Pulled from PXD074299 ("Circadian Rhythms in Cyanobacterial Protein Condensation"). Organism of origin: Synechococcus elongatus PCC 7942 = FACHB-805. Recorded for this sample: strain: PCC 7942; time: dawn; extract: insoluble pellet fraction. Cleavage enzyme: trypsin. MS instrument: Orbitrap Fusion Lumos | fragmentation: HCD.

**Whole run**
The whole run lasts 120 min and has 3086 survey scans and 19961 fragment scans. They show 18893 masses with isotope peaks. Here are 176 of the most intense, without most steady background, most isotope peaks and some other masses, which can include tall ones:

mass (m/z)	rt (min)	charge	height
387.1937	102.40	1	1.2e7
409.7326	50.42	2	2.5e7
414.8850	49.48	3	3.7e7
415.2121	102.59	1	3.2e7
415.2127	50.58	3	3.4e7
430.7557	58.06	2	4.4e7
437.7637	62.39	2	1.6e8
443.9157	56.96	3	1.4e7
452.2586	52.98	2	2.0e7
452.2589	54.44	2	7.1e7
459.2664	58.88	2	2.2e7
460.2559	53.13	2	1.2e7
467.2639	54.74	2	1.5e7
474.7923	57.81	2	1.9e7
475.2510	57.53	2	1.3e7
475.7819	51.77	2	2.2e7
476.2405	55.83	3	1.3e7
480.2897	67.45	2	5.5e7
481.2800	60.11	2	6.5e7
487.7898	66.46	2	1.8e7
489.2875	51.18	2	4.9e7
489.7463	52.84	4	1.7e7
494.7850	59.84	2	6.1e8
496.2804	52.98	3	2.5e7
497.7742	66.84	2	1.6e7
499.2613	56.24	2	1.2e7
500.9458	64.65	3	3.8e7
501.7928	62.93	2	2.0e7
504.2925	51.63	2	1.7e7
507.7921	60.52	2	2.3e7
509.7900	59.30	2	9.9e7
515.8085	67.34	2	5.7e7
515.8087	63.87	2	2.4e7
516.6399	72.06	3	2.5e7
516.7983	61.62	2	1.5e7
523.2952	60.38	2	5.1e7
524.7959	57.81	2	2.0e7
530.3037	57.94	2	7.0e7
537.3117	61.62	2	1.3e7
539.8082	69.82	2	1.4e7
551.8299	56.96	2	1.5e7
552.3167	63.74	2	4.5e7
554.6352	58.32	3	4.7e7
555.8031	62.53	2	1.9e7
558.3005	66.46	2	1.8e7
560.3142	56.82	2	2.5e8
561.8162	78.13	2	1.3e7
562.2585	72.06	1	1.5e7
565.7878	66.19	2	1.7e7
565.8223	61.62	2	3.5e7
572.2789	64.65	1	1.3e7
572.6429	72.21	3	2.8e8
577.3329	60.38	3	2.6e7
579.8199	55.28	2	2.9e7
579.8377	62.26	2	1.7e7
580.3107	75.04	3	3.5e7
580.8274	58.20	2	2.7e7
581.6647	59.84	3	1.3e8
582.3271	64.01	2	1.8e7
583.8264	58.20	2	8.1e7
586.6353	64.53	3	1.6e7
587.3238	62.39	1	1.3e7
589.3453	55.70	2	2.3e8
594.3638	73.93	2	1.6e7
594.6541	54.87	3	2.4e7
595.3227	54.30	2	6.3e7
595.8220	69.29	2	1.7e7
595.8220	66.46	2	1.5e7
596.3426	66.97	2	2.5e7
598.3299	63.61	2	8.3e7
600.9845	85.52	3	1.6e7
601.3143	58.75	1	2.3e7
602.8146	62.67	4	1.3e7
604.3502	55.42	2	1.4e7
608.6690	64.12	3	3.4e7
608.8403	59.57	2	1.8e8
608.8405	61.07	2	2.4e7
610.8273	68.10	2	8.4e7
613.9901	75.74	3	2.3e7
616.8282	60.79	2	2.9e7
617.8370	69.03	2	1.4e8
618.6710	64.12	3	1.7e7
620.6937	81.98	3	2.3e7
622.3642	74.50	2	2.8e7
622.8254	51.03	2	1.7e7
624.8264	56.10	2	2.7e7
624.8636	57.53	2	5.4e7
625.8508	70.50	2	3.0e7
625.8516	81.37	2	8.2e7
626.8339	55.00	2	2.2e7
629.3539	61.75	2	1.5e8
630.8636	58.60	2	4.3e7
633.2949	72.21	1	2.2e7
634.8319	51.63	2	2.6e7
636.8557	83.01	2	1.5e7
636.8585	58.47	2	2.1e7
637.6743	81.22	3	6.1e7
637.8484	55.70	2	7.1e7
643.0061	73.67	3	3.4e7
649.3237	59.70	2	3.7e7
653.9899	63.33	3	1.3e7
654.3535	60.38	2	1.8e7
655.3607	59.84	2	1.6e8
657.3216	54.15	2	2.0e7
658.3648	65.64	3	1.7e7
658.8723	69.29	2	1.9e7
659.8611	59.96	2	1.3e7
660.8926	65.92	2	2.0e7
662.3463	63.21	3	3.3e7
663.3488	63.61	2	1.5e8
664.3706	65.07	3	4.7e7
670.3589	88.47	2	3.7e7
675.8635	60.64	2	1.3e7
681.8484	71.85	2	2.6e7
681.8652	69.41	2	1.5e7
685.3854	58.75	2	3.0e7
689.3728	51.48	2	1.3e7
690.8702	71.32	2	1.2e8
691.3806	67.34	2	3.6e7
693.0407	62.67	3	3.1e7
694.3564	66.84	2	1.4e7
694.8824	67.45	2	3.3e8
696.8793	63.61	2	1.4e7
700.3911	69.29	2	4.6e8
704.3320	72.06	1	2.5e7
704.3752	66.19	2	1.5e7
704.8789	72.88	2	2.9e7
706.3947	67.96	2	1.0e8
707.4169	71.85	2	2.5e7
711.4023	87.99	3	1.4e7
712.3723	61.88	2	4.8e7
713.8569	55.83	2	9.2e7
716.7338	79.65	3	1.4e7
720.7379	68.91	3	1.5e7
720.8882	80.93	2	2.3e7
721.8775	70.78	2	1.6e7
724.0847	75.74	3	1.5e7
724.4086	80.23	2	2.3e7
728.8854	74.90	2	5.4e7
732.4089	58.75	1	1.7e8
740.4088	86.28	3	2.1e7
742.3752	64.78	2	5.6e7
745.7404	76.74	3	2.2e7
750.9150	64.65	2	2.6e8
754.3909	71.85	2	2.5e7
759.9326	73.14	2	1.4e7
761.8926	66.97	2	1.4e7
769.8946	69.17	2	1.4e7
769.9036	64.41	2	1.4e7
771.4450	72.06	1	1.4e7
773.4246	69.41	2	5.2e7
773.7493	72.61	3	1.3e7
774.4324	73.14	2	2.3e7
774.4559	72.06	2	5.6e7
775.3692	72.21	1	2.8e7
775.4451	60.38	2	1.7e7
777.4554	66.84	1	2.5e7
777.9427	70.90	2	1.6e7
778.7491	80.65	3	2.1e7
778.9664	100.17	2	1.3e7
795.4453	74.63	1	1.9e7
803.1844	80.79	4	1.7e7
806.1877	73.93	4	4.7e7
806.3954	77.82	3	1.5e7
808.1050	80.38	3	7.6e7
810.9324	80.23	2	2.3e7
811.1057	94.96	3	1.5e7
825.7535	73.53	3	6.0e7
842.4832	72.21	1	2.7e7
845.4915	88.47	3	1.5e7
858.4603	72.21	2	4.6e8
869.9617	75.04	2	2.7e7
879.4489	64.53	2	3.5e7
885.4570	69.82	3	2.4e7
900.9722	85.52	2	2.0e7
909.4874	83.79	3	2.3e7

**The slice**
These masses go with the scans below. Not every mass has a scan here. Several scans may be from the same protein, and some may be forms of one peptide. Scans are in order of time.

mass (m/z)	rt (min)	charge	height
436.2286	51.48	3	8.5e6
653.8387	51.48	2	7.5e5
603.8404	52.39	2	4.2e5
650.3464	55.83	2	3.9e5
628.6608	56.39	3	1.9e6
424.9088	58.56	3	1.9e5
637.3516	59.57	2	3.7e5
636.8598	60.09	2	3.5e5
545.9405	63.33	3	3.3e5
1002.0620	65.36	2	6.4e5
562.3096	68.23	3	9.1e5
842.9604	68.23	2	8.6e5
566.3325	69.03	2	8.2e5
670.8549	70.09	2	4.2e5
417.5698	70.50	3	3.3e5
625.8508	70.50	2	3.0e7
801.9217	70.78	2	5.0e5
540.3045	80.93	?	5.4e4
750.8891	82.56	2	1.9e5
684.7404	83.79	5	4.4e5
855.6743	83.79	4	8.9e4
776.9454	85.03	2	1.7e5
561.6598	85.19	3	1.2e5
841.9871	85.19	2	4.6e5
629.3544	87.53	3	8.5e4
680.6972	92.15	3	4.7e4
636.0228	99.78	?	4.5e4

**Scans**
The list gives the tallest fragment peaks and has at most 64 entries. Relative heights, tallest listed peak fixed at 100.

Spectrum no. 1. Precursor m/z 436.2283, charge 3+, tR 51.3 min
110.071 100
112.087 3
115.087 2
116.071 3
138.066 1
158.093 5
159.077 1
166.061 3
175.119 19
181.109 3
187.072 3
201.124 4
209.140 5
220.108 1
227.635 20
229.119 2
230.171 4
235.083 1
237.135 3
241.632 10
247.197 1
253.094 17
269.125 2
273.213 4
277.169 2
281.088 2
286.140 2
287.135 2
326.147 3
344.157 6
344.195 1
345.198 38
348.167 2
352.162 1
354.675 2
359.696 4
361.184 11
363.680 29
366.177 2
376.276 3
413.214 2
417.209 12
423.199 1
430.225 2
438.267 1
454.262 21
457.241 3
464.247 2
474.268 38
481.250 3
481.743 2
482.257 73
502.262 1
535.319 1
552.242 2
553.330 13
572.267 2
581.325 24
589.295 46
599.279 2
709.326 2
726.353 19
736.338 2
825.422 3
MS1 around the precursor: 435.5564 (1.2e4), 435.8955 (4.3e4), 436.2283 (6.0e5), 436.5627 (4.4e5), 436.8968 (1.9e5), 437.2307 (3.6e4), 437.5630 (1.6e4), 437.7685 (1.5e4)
Matches:
1) (+229.16)-DHVHDLGER (prob. 99%)
From: DNA protection during starvation protein (dps, Q55024)
Ion assignments: 110.071 Imm-H; 112.087 Imm-R-NH3; 158.093 y1-NH3; 159.077 internal-GE-CO; 175.119 y1; 187.072 internal-GE; 201.124 internal-DL-CO; 209.140 internal-HV-CO; 229.119 internal-DL; 230.171 whole tag; 237.135 internal-HV; 241.632 b2++; 253.094 internal-HD; 286.140 internal-DLG; 287.135 y2-NH3; 344.157 y3-NH3; 345.198 b1; 352.162 internal-VHD; 354.675 y6-H2O++; 359.696 b4++; 361.184 y3; 363.680 y6++; 366.177 internal-HDL; 413.214 y7++; 417.209 b5++; 423.199 internal-HDLG; 430.225 p-H2O+++; 454.262 a2; 457.241 y4-NH3; 464.247 b2-H2O; 474.268 y4; 481.743 y8++; 482.257 b2; 502.262 b7++; 553.330 a3; 572.267 y5-NH3; 581.325 b3; 589.295 y5; 709.326 y6-NH3; 726.353 y6; 825.422 y7

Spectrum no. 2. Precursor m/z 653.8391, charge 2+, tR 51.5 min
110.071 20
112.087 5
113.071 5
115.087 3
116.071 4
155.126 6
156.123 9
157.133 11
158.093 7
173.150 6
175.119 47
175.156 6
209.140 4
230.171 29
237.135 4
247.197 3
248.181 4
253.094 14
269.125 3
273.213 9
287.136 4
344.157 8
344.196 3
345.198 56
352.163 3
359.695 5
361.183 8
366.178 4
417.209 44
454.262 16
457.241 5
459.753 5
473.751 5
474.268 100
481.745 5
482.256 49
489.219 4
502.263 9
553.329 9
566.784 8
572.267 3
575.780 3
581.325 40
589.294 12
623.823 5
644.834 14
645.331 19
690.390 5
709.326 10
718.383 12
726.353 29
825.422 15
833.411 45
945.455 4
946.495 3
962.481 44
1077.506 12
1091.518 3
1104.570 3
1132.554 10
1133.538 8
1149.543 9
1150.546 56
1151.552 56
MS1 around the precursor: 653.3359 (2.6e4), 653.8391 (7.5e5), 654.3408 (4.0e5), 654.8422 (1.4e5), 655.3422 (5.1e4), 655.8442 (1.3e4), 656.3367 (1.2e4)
The same neutral mass as scan 1, at another charge and at about the same time. Recurring here: that scan's b7++, y1, y3, y4, y5, y6, y7 and y8++.
Matches:
1) (+229.16)-DHVHDLGER (prob. 99%)
From: DNA protection during starvation protein (dps, Q55024)
Ion assignments: 110.071 Imm-H; 112.087 Imm-R-NH3; 158.093 y1-NH3; 175.119 y1; 209.140 internal-HV-CO; 230.171 whole tag; 237.135 internal-HV; 253.094 internal-HD; 287.136 y2-NH3; 344.157 y3-NH3; 345.198 b1; 352.163 internal-VHD; 359.695 b4++; 361.183 y3; 366.178 internal-HDL; 417.209 b5++; 454.262 a2; 457.241 y4-NH3; 473.751 b6++; 474.268 y4; 481.745 y8++; 482.256 b2; 489.219 internal-HVHD; 502.263 b7++; 553.329 a3; 566.784 b8++; 572.267 y5-NH3; 581.325 b3; 589.294 y5; 644.834 p-H2O++; 645.331 p-NH3++; 690.390 a4; 709.326 y6-NH3; 718.383 b4; 726.353 y6; 825.422 y7; 833.411 b5; 945.455 y8-NH3; 946.495 b6; 962.481 y8; 1104.570 a8; 1132.554 b8

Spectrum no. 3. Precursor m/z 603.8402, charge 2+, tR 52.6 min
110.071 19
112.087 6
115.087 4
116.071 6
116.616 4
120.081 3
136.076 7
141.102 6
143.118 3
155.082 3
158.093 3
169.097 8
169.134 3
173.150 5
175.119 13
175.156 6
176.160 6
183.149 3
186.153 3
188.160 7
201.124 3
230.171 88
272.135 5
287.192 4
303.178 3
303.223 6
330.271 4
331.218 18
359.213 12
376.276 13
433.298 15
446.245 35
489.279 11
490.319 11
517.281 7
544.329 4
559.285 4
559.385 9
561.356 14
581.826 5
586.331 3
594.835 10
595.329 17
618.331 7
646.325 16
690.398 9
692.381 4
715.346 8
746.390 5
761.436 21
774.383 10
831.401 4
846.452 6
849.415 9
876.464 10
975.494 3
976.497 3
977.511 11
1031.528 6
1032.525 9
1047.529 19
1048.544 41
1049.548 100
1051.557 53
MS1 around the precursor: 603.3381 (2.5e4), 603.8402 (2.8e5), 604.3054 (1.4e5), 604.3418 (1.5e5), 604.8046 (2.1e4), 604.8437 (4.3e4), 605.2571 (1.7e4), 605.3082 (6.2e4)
Matches:
1) (+229.16)-TN(+0.98)AEQGK(+229.16) (prob. 99%)
From: Small ribosomal subunit protein uS2 (rpsB, Q31K59)
Ion assignments: 230.171 whole tag; 303.223 a1; 331.218 b1; 376.276 y1; 433.298 y2; 446.245 b2; 517.281 b3; 544.329 y3-NH3; 561.356 y3; 594.835 p-H2O++; 595.329 p-NH3++; 618.331 a4; 646.325 b4; 690.398 y4; 746.390 a5; 761.436 y5; 774.383 b5; 831.401 b6; 876.464 y6

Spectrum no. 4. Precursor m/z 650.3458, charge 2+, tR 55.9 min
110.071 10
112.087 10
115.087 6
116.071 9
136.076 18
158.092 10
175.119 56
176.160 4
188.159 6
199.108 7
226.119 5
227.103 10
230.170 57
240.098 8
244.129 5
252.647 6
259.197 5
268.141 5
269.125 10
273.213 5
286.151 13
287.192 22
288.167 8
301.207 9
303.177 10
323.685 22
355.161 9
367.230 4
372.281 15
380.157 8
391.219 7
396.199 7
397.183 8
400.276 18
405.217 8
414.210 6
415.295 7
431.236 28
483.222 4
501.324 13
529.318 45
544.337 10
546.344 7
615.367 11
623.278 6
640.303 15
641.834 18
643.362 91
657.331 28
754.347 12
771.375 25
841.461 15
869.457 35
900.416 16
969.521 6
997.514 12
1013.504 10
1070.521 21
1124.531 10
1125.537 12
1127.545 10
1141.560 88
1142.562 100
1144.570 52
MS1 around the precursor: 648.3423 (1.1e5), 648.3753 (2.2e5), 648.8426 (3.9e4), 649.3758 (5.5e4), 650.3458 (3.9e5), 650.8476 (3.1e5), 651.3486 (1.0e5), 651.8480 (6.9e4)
Matches:
1) (+229.16)-GLENPEQQR (prob. 99%)
From: Integral membrane protein TerC (Synpcc7942_0549, Q31QT8)
Ion assignments: 112.087 Imm-R-NH3; 158.092 y1-NH3; 175.119 y1; 199.108 internal-PE-CO; 227.103 internal-PE; 230.170 whole tag; 259.197 a1; 286.151 y2-NH3; 287.192 b1; 303.177 y2; 355.161 internal-PEQ; 372.281 a2; 400.276 b2; 414.210 y3-NH3; 431.236 y3; 483.222 internal-PEQQ; 501.324 a3; 529.318 b3; 615.367 a4; 640.303 y5-NH3; 641.834 p-NH3++; 643.362 b4; 657.331 y5; 754.347 y6-NH3; 771.375 y6; 841.461 a6; 869.457 b6; 900.416 y7; 969.521 a7; 997.514 b7; 1013.504 y8

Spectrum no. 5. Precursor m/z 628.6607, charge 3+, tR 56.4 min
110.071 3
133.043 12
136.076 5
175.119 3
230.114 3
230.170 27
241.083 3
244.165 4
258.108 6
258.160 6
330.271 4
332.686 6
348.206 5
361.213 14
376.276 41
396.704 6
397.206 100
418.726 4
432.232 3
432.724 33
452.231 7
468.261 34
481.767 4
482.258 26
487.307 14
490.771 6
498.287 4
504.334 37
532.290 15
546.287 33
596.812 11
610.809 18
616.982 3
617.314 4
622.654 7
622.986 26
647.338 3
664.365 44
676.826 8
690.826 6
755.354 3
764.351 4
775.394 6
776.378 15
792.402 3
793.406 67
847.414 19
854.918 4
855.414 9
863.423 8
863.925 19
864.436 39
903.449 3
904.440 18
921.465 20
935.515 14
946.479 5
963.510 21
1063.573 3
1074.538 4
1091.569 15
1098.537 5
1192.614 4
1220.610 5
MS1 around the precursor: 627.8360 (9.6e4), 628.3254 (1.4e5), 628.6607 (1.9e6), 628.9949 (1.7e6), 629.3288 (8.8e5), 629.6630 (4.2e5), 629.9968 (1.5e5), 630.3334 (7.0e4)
Matches: no reliable match

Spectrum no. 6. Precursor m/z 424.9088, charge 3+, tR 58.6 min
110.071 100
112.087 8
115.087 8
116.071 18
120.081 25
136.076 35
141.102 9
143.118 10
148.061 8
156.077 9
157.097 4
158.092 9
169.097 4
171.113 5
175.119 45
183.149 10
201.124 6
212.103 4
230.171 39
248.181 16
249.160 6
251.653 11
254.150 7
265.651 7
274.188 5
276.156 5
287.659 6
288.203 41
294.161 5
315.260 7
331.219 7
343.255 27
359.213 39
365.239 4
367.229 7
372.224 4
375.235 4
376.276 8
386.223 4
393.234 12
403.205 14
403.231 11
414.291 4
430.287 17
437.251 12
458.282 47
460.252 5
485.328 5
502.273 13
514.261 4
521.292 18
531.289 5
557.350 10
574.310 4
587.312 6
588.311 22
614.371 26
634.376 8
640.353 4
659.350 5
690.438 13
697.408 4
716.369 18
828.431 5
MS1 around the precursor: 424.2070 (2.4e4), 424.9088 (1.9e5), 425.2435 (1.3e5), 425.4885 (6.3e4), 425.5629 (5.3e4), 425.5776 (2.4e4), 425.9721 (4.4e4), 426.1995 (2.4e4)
Matches:
1) (+229.16)-EVVGAGQDIR (prob. 99%)
From: Valine--tRNA ligase (valS, Q5N3J4)
Ion assignments: 112.087 Imm-R-NH3; 158.092 y1-NH3; 175.119 y1; 230.171 whole tag; 288.203 y2; 331.219 a1; 359.213 b1; 403.231 y3; 430.287 a2; 458.282 b2; 514.261 y4-NH3; 531.289 y4; 557.350 b3; 588.311 y5; 614.371 b4; 659.350 y6; 716.369 y7

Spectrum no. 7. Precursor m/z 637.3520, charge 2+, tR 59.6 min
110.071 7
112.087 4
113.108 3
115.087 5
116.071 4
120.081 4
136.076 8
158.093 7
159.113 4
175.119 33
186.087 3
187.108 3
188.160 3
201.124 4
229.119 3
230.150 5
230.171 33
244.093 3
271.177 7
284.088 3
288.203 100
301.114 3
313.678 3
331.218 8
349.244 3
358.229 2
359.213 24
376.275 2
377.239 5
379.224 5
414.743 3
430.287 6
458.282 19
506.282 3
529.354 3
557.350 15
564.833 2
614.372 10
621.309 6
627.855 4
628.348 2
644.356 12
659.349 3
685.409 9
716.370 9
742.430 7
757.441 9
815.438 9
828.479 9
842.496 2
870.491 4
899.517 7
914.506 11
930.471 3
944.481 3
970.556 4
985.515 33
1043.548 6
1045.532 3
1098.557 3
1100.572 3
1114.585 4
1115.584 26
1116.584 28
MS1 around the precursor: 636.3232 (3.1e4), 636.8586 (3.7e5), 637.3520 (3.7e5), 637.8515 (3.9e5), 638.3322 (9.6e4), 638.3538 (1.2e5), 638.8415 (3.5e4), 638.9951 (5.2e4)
Matches:
1) (+229.16)-EVVGAGQDIR via the M+1 peak (prob. 90%)
From: Valine--tRNA ligase (valS, Q5N3J4)
Ion assignments: 112.087 Imm-R-NH3; 158.093 y1-NH3; 175.119 y1; 186.087 internal-GQ; 201.124 internal-DI-CO; 229.119 internal-DI; 230.171 whole tag; 244.093 internal-QD; 271.177 y2-NH3; 288.203 y2; 301.114 internal-GQD; 331.218 a1; 359.213 b1; 430.287 a2; 458.282 b2; 529.354 a3; 557.350 b3; 614.372 b4; 627.855 p-H2O++; 628.348 p-NH3++; 659.349 y6; 685.409 b5; 716.370 y7; 742.430 b6; 815.438 y8; 842.496 a7; 870.491 b7; 914.506 y9; 985.515 b8

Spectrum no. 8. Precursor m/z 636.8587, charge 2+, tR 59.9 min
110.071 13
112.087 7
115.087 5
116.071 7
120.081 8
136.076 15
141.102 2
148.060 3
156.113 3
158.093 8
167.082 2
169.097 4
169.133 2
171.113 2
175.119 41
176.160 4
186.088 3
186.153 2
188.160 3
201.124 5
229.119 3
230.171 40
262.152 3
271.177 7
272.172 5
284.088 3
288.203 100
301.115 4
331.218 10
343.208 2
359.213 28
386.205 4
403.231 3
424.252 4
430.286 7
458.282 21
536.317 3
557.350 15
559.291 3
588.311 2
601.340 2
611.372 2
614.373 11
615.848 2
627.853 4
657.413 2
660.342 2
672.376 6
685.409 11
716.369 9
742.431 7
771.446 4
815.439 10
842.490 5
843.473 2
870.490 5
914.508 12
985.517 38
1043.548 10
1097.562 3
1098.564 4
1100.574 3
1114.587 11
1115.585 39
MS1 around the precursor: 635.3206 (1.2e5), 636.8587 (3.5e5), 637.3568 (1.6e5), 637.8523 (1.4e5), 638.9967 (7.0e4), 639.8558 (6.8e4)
The same neutral mass as scan 6, at another charge. Recurring here: that scan's b2, b3, b4, y1, y2, y3, y5 and y7.
Matches:
1) (+229.16)-EVVGAGQDIR (prob. 99%)
From: Valine--tRNA ligase (valS, Q5N3J4)
Ion assignments: 112.087 Imm-R-NH3; 158.093 y1-NH3; 175.119 y1; 186.088 internal-GQ; 201.124 internal-DI-CO; 229.119 internal-DI; 230.171 whole tag; 271.177 y2-NH3; 288.203 y2; 301.115 internal-GQD; 331.218 a1; 359.213 b1; 386.205 y3-NH3; 403.231 y3; 430.286 a2; 458.282 b2; 557.350 b3; 588.311 y5; 614.373 b4; 627.853 p-H2O++; 657.413 a5; 685.409 b5; 716.369 y7; 742.431 b6; 815.439 y8; 842.490 a7; 870.490 b7; 914.508 y9; 985.517 b8

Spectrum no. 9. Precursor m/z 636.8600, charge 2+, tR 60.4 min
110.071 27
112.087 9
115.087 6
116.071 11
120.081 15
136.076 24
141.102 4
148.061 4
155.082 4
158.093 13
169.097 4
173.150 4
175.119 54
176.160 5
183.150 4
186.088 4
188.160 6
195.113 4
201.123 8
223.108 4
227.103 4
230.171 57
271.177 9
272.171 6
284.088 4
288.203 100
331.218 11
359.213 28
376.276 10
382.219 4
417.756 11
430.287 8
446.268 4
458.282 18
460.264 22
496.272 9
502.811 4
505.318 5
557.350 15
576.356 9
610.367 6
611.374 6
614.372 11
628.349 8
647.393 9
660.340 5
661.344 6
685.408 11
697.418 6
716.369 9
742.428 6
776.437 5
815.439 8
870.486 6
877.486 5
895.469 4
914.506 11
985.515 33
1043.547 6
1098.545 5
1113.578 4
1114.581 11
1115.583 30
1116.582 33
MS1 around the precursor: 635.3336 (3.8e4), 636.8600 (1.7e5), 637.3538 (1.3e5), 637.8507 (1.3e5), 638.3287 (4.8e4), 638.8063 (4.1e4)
The same neutral mass as scan 6, at another charge, but 2 min later. Recurring here: that scan's b1, b2, b3, b4, y1, y2 and y7.
Matches:
1) (+229.16)-EVVGAGQDIR (prob. 99%)
From: Valine--tRNA ligase (valS, Q5N3J4)
Ion assignments: 112.087 Imm-R-NH3; 158.093 y1-NH3; 175.119 y1; 186.088 internal-GQ; 230.171 whole tag; 271.177 y2-NH3; 288.203 y2; 331.218 a1; 359.213 b1; 430.287 a2; 458.282 b2; 557.350 b3; 614.372 b4; 628.349 p-NH3++; 685.408 b5; 716.369 y7; 742.428 b6; 815.439 y8; 870.486 b7; 914.506 y9; 985.515 b8

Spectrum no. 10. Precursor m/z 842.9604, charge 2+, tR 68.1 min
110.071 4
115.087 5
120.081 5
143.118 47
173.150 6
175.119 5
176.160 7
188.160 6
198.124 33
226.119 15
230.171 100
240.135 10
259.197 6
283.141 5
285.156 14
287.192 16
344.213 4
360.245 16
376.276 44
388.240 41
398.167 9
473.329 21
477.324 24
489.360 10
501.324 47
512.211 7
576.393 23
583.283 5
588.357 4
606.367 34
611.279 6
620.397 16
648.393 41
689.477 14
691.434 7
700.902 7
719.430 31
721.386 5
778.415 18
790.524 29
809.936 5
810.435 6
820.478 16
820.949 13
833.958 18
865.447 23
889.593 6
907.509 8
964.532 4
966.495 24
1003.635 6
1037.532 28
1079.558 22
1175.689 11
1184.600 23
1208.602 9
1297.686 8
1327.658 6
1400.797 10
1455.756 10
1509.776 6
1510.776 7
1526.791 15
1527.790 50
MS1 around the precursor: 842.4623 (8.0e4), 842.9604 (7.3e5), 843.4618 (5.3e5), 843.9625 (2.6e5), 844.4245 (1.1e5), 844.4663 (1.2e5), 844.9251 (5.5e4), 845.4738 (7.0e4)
Matches:
1) (+229.16)-GTLFATSGDETK(+229.16) (prob. 99%)
From: Beta sliding clamp (dnaN, P52023)
Ion assignments: 120.081 Imm-F; 230.171 whole tag; 259.197 a1; 287.192 b1; 360.245 a2; 376.276 y1; 388.240 b2; 473.329 a3; 477.324 y2; 501.324 b3; 588.357 y3-H2O; 606.367 y3; 620.397 a4; 648.393 b4; 691.434 a5; 719.430 b5; 778.415 y5; 820.478 b6; 833.958 p-H2O++; 865.447 y6; 907.509 b7; 964.532 b8; 966.495 y7; 1037.532 y8; 1079.558 b9; 1184.600 y9; 1208.602 b10; 1297.686 y10

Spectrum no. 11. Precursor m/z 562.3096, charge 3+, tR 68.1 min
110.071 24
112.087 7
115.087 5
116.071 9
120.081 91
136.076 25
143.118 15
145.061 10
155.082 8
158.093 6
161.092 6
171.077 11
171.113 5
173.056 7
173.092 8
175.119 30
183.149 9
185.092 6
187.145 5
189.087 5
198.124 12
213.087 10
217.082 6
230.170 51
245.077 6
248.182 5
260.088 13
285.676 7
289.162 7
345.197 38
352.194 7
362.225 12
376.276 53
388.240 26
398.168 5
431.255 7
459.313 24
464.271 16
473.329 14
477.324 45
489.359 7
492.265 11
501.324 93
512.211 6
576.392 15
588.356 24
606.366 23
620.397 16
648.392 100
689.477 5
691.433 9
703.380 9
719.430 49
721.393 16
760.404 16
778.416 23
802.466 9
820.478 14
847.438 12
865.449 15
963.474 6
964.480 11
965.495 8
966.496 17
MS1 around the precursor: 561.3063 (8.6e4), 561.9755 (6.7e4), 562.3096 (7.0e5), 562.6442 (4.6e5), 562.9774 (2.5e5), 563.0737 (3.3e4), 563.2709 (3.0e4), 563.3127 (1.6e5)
Same neutral mass as scan 10, at another charge and at about the same time. The peaks in common include scan 10's b5, b6, y1, y2, y3, y5, y6 and y7.
Matches:
1) (+229.16)-GTLFATSGDETK(+229.16) (prob. 99%)
From: Beta sliding clamp (dnaN, P52023)
Ion assignments: 120.081 Imm-F; 145.061 internal-SG; 155.082 internal-AT-H2O; 161.092 internal-TS-CO; 171.077 internal-TS-H2O; 173.056 internal-GD; 173.092 internal-AT; 189.087 internal-TS; 217.082 internal-DE-CO; 230.170 whole tag; 245.077 internal-DE; 260.088 internal-SGD; 352.194 y4-H2O++; 376.276 y1; 388.240 b2; 459.313 y2-H2O; 473.329 a3; 477.324 y2; 501.324 b3; 588.356 y3-H2O; 606.366 y3; 620.397 a4; 648.392 b4; 691.433 a5; 703.380 y4-H2O; 719.430 b5; 721.393 y4; 760.404 y5-H2O; 778.416 y5; 802.466 b6-H2O; 820.478 b6; 847.438 y6-H2O; 865.449 y6; 966.496 y7

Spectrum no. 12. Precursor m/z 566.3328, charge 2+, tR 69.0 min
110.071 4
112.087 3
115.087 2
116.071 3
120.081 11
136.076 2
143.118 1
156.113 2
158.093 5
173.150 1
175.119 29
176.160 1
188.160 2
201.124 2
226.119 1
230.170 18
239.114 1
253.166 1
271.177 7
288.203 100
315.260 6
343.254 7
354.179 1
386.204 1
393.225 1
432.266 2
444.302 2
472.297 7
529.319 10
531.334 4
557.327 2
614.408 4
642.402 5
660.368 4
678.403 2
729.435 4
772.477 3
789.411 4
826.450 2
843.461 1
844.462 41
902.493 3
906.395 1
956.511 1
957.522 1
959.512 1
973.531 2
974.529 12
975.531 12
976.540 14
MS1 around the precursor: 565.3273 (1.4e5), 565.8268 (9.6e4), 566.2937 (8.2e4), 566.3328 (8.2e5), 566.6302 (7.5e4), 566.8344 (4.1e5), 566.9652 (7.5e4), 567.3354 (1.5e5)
Matches:
1) (+229.16)-LEGISDIR (prob. 99%)
From: DNA gyrase subunit A (gyrA, Q31RN3)
Ion assignments: 112.087 Imm-R-NH3; 158.093 y1-NH3; 175.119 y1; 201.124 internal-IS; 230.170 whole tag; 271.177 y2-NH3; 288.203 y2; 315.260 a1; 343.254 b1; 386.204 y3-NH3; 444.302 a2; 472.297 b2; 529.319 b3; 557.327 p-H2O++; 614.408 a4; 642.402 b4; 660.368 y6; 729.435 b5; 789.411 y7; 826.450 b6-H2O; 844.462 b6

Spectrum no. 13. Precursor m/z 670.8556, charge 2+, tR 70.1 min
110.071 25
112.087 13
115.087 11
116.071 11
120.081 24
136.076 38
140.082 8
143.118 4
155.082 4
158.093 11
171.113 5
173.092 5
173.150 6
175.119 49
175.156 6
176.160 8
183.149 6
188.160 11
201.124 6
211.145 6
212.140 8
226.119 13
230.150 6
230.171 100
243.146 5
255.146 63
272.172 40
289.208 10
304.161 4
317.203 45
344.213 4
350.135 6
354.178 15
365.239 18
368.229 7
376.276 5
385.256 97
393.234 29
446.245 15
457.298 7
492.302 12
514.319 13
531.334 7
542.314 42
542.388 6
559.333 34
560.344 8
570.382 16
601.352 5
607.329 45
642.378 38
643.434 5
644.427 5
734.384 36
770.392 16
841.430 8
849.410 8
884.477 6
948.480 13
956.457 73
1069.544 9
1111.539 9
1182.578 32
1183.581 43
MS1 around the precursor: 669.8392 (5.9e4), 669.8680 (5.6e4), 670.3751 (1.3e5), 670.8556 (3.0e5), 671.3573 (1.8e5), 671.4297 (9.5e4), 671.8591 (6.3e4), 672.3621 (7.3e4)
Matches:
1) (+229.16)-YVDYADLPR (prob. 99%)
From: Probable glycosyltransferase (Synpcc7942_2028, Q31LL1)
Ion assignments: 112.087 Imm-R-NH3; 136.076 Imm-Y; 158.093 y1-NH3; 175.119 y1; 183.149 internal-LP-CO; 211.145 internal-LP; 230.171 whole tag; 255.146 y2-NH3; 272.172 y2; 350.135 internal-DYA; 365.239 a1; 368.229 y3-NH3; 385.256 y3; 393.234 b1; 492.302 b2; 607.329 b3; 734.384 y6; 770.392 b4; 841.430 b5; 849.410 y7; 948.480 y8; 956.457 b6; 1069.544 b7

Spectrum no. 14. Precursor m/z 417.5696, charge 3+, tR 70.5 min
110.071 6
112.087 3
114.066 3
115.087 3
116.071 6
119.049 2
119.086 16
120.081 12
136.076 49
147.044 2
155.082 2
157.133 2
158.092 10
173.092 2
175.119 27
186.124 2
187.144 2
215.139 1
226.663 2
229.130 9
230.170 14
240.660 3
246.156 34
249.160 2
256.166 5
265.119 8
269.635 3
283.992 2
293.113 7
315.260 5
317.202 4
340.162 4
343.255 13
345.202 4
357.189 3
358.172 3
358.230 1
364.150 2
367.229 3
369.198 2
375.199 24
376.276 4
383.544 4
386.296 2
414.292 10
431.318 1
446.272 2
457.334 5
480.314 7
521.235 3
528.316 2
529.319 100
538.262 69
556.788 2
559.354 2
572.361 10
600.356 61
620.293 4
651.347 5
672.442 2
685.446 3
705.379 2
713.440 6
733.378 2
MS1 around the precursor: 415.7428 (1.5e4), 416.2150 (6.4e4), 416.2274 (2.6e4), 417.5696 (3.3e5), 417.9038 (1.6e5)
Matches:
1) (+229.16)-LADAIYEAR (prob. 99%)
From: Small ribosomal subunit protein uS2 (rpsB, Q31K59)
Ion assignments: 112.087 Imm-R-NH3; 136.076 Imm-Y; 158.092 y1-NH3; 175.119 y1; 229.130 y2-NH3; 230.170 whole tag; 246.156 y2; 265.119 internal-YE-CO; 269.635 y4++; 293.113 internal-YE; 315.260 a1; 343.255 b1; 357.189 y3-H2O; 358.172 y3-NH3; 364.150 internal-YEA; 375.199 y3; 386.296 a2; 414.292 b2; 521.235 y4-NH3; 529.319 b3; 538.262 y4; 572.361 a4; 600.356 b4; 651.347 y5; 685.446 a5; 713.440 b5

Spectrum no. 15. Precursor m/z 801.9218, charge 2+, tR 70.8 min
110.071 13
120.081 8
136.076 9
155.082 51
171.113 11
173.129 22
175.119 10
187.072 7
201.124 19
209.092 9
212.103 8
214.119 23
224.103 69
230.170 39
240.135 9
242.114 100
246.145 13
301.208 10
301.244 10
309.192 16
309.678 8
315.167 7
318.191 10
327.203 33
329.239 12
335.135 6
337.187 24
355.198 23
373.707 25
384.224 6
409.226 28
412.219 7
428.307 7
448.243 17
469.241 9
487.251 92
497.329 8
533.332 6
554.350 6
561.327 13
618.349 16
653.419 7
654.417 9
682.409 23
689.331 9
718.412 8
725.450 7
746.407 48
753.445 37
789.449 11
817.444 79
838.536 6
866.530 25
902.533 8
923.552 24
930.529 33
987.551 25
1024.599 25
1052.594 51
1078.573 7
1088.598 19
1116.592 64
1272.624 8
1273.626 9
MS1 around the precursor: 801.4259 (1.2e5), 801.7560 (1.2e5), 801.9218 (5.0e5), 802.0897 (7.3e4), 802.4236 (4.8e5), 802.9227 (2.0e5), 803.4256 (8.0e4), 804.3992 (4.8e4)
Matches:
1) (+229.16)-AM(+15.99)LGQAIGEPGSLGG (prob. 99%)
From: DUF751 family protein (Synpcc7942_0356, Q31RD1)
Ion assignments: 224.103 internal-PGS-H2O; 230.170 whole tag; 242.114 internal-PGS; 246.145 y3; 301.208 b1; 315.167 y4-H2O; 355.198 internal-PGSL; 412.219 internal-PGSLG; 448.243 b2; 469.241 y6-H2O; 487.251 y6; 497.329 b3-CH4SO; 533.332 a3; 554.350 b4-CH4SO; 561.327 b3; 618.349 b4; 682.409 b5-CH4SO; 718.412 a5; 746.407 b5; 753.445 b6-CH4SO; 789.449 a6; 817.444 b6; 866.530 b7-CH4SO; 902.533 a7; 923.552 b8-CH4SO; 930.529 b7; 987.551 b8; 1052.594 b9-CH4SO; 1088.598 a9; 1116.592 b9

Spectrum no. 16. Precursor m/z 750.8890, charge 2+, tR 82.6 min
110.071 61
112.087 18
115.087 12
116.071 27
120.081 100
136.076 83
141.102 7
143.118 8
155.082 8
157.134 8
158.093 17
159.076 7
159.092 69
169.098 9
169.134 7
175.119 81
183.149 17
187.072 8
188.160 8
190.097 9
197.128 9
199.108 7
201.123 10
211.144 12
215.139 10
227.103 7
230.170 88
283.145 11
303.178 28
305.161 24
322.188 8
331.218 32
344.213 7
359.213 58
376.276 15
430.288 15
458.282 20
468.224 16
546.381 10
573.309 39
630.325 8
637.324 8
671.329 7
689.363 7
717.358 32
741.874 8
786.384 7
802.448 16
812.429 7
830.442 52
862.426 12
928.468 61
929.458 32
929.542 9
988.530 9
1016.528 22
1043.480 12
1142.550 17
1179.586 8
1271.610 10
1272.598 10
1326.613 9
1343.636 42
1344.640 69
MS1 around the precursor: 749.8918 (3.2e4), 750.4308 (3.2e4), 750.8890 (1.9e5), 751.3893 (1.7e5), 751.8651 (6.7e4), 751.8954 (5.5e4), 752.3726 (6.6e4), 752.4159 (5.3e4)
Matches:
1) (+229.16)-EVDGSLWYFR (prob. 99%)
From: Valine--tRNA ligase (valS, Q5N3J4)
Ion assignments: 112.087 Imm-R-NH3; 120.081 Imm-F; 136.076 Imm-Y; 158.093 y1-NH3; 159.092 Imm-W; 175.119 y1; 201.123 internal-SL; 230.170 whole tag; 305.161 y2-NH3; 322.188 y2; 331.218 a1; 359.213 b1; 430.288 a2; 458.282 b2; 468.224 y3-NH3; 573.309 b3; 630.325 b4; 671.329 y4; 689.363 a5; 717.358 b5; 741.874 p-H2O++; 802.448 a6; 812.429 b6-H2O; 830.442 b6; 928.468 y7; 929.458 y7 M+1; 988.530 a7; 1016.528 b7; 1043.480 y8; 1142.550 y9; 1179.586 b8

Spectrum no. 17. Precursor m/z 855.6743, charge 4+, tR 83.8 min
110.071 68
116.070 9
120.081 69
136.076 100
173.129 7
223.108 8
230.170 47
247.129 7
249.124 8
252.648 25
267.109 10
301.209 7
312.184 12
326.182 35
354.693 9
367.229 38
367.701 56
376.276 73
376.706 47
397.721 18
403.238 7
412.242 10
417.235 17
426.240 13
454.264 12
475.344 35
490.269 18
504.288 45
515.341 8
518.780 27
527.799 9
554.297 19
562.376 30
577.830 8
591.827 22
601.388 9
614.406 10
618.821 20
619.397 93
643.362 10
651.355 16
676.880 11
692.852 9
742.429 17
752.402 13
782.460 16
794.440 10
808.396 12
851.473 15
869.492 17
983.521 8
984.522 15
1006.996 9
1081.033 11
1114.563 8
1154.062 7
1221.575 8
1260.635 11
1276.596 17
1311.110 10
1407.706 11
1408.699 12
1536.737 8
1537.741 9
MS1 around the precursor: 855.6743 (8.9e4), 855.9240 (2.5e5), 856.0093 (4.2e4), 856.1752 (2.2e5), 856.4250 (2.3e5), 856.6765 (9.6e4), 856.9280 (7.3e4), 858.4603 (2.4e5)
Matches:
1) (+229.16)-HHFTVQGAEFYSLHEFFEDSYGSVK(+229.16) (prob. 99%)
From: DNA protection during starvation protein (dps, Q55024)
Ion assignments: 110.071 Imm-H; 120.081 Imm-F; 136.076 Imm-Y; 230.170 whole tag; 249.124 internal-FT; 252.648 b2++; 267.109 internal-HE; 326.182 b3++; 367.229 b1; 367.701 b4-H2O++; 376.276 y1; 376.706 b4++; 417.235 b5-H2O++; 426.240 b5++; 475.344 y2; 490.269 b6++; 504.288 b2; 518.780 b7++; 554.297 b8++; 562.376 y3; 601.388 y4-H2O; 618.821 b9++; 619.397 y4; 651.355 b3; 752.402 b4; 782.460 y5; 808.396 b12-H2O++; 851.473 b5; 869.492 y6; 984.522 y7; 1006.996 b15++; 1154.062 b17++; 1260.635 y9; 1276.596 y20-NH3++; 1311.110 b20-NH3++; 1407.706 y10; 1408.699 y10 M+1; 1536.737 y11; 1537.741 y11 M+1

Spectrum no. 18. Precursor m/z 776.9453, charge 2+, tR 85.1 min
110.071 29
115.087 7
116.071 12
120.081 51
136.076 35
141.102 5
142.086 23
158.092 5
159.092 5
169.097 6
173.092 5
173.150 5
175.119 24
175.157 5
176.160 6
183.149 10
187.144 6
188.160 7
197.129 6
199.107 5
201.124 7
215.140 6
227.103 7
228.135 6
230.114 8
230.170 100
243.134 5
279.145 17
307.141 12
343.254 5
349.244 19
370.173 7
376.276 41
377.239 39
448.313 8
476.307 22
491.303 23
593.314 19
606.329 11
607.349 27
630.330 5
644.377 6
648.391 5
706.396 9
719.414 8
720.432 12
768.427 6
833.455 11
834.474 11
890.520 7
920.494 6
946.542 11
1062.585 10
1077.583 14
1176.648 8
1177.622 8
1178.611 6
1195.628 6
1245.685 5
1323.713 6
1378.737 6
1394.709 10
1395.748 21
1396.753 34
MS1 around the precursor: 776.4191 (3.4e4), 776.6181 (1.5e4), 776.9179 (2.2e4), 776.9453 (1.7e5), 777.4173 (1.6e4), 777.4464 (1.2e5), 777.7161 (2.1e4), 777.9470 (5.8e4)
Matches:
1) (+229.16)-FVMLNLDDK(+229.16) (prob. 99%)
From: Valine--tRNA ligase (valS, Q5N3J4)
Ion assignments: 120.081 Imm-F; 230.170 whole tag; 349.244 a1; 376.276 y1; 377.239 b1; 448.313 a2; 476.307 b2; 491.303 y2; 606.329 y3; 607.349 b3; 719.414 y4; 720.432 b4; 768.427 p-NH3++; 833.455 y5; 834.474 b5; 946.542 y6; 1062.585 b7; 1077.583 y7; 1176.648 y8; 1177.622 b8; 1178.611 b8 M+1

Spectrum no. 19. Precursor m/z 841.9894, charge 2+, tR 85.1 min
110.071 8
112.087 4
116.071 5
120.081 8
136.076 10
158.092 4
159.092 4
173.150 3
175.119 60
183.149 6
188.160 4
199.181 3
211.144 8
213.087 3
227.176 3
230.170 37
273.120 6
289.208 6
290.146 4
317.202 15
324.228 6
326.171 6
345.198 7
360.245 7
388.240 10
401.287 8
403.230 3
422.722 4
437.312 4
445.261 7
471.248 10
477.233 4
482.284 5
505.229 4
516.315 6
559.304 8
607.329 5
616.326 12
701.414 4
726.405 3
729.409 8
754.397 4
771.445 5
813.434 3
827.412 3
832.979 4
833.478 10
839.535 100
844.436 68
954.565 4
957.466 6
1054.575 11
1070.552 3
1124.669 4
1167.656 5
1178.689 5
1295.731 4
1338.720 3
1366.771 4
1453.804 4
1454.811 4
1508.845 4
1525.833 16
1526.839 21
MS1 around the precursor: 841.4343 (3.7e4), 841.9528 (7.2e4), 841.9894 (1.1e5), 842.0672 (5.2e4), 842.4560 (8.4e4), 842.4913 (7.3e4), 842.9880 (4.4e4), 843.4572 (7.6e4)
Matches:
1) (+229.16)-SAGNGIDPLILIDR (prob. 99%)
From: Valine--tRNA ligase (valS, Q5N3J4)
Ion assignments: 112.087 Imm-R-NH3; 158.092 y1-NH3; 175.119 y1; 183.149 internal-PL-CO; 199.181 internal-LI-CO; 211.144 internal-PL; 213.087 internal-DP; 227.176 internal-LI; 230.170 whole tag; 273.120 y2-NH3; 289.208 a1; 290.146 y2; 317.202 b1; 324.228 internal-PLI; 326.171 internal-IDP; 360.245 a2; 388.240 b2; 403.230 y3; 437.312 internal-PLIL; 445.261 b3; 516.315 y4; 559.304 b4; 616.326 b5; 701.414 a6; 729.409 b6; 827.412 b7-NH3; 832.979 p-H2O++; 833.478 p-NH3++; 839.535 y7; 844.436 b7; 954.565 y8; 1054.575 b9; 1124.669 y10; 1167.656 b10; 1295.731 y12; 1366.771 y13; 1508.845 b13

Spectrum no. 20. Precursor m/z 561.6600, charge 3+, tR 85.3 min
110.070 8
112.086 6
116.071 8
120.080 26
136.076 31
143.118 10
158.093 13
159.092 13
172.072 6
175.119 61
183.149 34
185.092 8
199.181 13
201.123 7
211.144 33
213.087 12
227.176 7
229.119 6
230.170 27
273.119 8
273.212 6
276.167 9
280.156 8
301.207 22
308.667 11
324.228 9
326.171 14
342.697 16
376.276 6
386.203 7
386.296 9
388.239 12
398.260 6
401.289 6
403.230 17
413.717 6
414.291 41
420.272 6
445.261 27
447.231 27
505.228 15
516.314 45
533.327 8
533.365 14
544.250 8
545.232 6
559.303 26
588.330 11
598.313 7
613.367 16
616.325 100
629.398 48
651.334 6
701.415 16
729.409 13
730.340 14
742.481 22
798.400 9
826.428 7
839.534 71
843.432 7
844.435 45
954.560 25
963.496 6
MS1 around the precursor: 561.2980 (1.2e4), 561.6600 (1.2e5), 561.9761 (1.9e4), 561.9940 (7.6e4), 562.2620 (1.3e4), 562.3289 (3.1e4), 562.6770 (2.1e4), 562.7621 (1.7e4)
Same neutral mass as scan 19, at another charge and at about the same time. Shared peaks include that scan's b5, b6, b7, y1, y3, y4, y7 and y8.
Matches:
1) (+229.16)-SAGNGIDPLILIDR (prob. 99%)
From: Valine--tRNA ligase (valS, Q5N3J4)
Ion assignments: 112.086 Imm-R-NH3; 158.093 y1-NH3; 172.072 internal-GN; 175.119 y1; 183.149 internal-PL-CO; 185.092 internal-DP-CO; 199.181 internal-LI-CO; 201.123 internal-ID-CO; 211.144 internal-PL; 213.087 internal-DP; 227.176 internal-LI; 229.119 internal-ID; 230.170 whole tag; 273.119 y2-NH3; 324.228 internal-PLI; 326.171 internal-IDP; 386.203 y3-NH3; 388.239 b2; 403.230 y3; 420.272 y7++; 445.261 b3; 516.314 y4; 559.303 b4; 588.330 a5; 598.313 b5-H2O; 616.325 b5; 629.398 y5; 701.415 a6; 729.409 b6; 742.481 y6; 826.428 b7-H2O; 839.534 y7; 844.435 b7; 954.560 y8

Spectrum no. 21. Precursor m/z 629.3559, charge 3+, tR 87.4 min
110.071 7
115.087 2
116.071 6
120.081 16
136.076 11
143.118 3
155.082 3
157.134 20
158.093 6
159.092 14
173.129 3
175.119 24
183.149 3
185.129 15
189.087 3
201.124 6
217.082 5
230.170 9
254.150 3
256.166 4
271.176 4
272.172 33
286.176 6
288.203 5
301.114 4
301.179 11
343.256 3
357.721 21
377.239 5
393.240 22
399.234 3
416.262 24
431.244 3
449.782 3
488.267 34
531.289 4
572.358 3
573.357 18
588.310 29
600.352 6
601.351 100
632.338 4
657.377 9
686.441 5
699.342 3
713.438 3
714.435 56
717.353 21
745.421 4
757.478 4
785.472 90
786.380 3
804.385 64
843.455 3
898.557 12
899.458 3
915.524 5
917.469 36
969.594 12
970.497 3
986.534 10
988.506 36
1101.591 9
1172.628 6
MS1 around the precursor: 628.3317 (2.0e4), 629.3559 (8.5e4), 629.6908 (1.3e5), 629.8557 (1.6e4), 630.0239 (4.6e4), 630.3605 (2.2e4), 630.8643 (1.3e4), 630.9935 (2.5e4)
Matches:
1) (+229.16)-SNGLIAIALSEGDQLR (prob. 99%)
From: DNA gyrase subunit A (gyrA, Q31RN3)
Ion assignments: 157.134 internal-IA-CO; 158.093 y1-NH3; 173.129 internal-LS-CO; 175.119 y1; 185.129 internal-IA; 189.087 internal-SE-CO; 201.124 internal-LS; 217.082 internal-SE; 230.170 whole tag; 256.166 internal-AIA; 271.176 y2-NH3; 288.203 y2; 301.114 internal-GDQ; 399.234 y3-NH3; 416.262 y3; 431.244 b2; 488.267 b3; 531.289 y4; 573.357 a4; 588.310 y5; 601.351 b4; 686.441 a5; 699.342 y6-H2O; 714.435 b5; 717.353 y6; 757.478 a6; 785.472 b6; 786.380 y7-H2O; 804.385 y7; 898.557 b7; 899.458 y8-H2O; 917.469 y8; 969.594 b8; 970.497 y9-H2O; 988.506 y9; 1101.591 y10; 1172.628 y11

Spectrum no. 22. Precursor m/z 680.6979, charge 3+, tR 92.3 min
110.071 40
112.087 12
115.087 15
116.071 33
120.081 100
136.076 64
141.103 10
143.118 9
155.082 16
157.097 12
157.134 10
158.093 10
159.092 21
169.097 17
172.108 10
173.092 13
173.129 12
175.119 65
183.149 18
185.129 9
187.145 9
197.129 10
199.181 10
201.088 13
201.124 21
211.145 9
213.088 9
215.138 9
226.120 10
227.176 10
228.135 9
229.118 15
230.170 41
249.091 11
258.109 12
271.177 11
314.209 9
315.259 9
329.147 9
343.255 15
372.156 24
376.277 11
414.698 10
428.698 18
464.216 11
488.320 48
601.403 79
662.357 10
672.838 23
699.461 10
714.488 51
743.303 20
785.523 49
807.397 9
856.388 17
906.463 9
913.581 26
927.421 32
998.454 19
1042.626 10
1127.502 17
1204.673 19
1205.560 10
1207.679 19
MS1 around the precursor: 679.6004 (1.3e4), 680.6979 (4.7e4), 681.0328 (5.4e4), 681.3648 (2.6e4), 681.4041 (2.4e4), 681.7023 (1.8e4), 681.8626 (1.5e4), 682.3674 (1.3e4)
Matches:
1) TM(+15.99)LEHDLAAEQAILSLLR (prob. 95%)
From: DNA protection during starvation protein (dps, Q55024)
Ion assignments: 110.071 Imm-H; 112.087 Imm-R-NH3; 157.134 internal-LA-CO; 158.093 y1-NH3; 173.092 internal-AE-CO; 173.129 internal-LS-CO; 175.119 y1; 185.129 internal-LA; 199.181 internal-IL-CO; 201.088 internal-AE; 201.124 internal-LS; 227.176 internal-IL; 229.118 internal-DL; 249.091 b2; 258.109 internal-EQ; 271.177 y2-NH3; 314.209 internal-ILS; 329.147 internal-AEQ; 372.156 b6++; 428.698 b7++; 464.216 b8++; 488.320 y4; 601.403 y5; 714.488 y6; 743.303 b6; 785.523 y7; 856.388 b7; 913.581 y8; 927.421 b8; 998.454 b9; 1042.626 y9; 1127.502 b10

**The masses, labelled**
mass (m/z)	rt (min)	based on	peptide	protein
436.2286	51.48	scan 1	(+229.16)-DHVHDLGER	dps
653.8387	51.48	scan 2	(+229.16)-DHVHDLGER	dps
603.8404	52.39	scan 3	(+229.16)-TN(+0.98)AEQGK(+229.16)	rpsB
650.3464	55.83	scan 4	(+229.16)-GLENPEQQR	Integral membrane protein TerC (Q31QT8)
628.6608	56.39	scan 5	unknown	-
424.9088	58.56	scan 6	(+229.16)-EVVGAGQDIR	valS
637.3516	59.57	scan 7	(+229.16)-EVVGAGQDIR via the M+1 peak	valS
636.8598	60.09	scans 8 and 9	(+229.16)-EVVGAGQDIR	valS
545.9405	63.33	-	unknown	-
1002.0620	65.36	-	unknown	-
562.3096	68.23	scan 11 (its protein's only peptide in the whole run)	(+229.16)-GTLFATSGDETK(+229.16)	dnaN (rests on one peptide)
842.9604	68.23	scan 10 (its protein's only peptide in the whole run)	(+229.16)-GTLFATSGDETK(+229.16)	dnaN (rests on one peptide)
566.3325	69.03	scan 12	(+229.16)-LEGISDIR	gyrA
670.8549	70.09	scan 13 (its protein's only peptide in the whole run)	(+229.16)-YVDYADLPR	Probable glycosyltransferase (Q31LL1) (rests on one peptide)
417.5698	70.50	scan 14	(+229.16)-LADAIYEAR	rpsB
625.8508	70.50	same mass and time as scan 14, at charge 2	(+229.16)-LADAIYEAR	rpsB
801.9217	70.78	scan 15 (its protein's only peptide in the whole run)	(+229.16)-AM(+15.99)LGQAIGEPGSLGG	DUF751 family protein (Q31RD1) (rests on one peptide)
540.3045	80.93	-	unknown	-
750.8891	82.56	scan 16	(+229.16)-EVDGSLWYFR	valS
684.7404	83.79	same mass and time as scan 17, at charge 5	(+229.16)-HHFTVQGAEFYSLHEFFEDSYGSVK(+229.16)	dps
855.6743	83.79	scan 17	(+229.16)-HHFTVQGAEFYSLHEFFEDSYGSVK(+229.16)	dps
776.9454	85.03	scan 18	(+229.16)-FVMLNLDDK(+229.16)	valS
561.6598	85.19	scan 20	(+229.16)-SAGNGIDPLILIDR	valS
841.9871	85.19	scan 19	(+229.16)-SAGNGIDPLILIDR	valS
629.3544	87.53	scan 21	(+229.16)-SNGLIAIALSEGDQLR	gyrA
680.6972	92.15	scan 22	TM(+15.99)LEHDLAAEQAILSLLR	dps
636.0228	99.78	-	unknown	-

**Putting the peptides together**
- Scans 1, 2, 17 and 22: 3 peptides of DNA protection during starvation protein (dps, Q55024). These scans cover residues 49-82 and 115-132 of its 176 residues.
- Scans 3 and 14: 2 peptides of Small ribosomal subunit protein uS2 (rpsB, Q31K59). These scans cover residues 59-65 and 217-225 of its 251 residues.
- Scans 6, 7, 8, 9, 16, 18, 19 and 20: 4 peptides of Valine--tRNA ligase (valS, Q5N3J4). These scans cover residues 198-207, 546-559, 572-581 and 610-618 of its 909 residues.
- Scans 12 and 21: 2 peptides of DNA gyrase subunit A (gyrA, Q31RN3). These scans cover residues 289-296 and 637-652 of its 856 residues.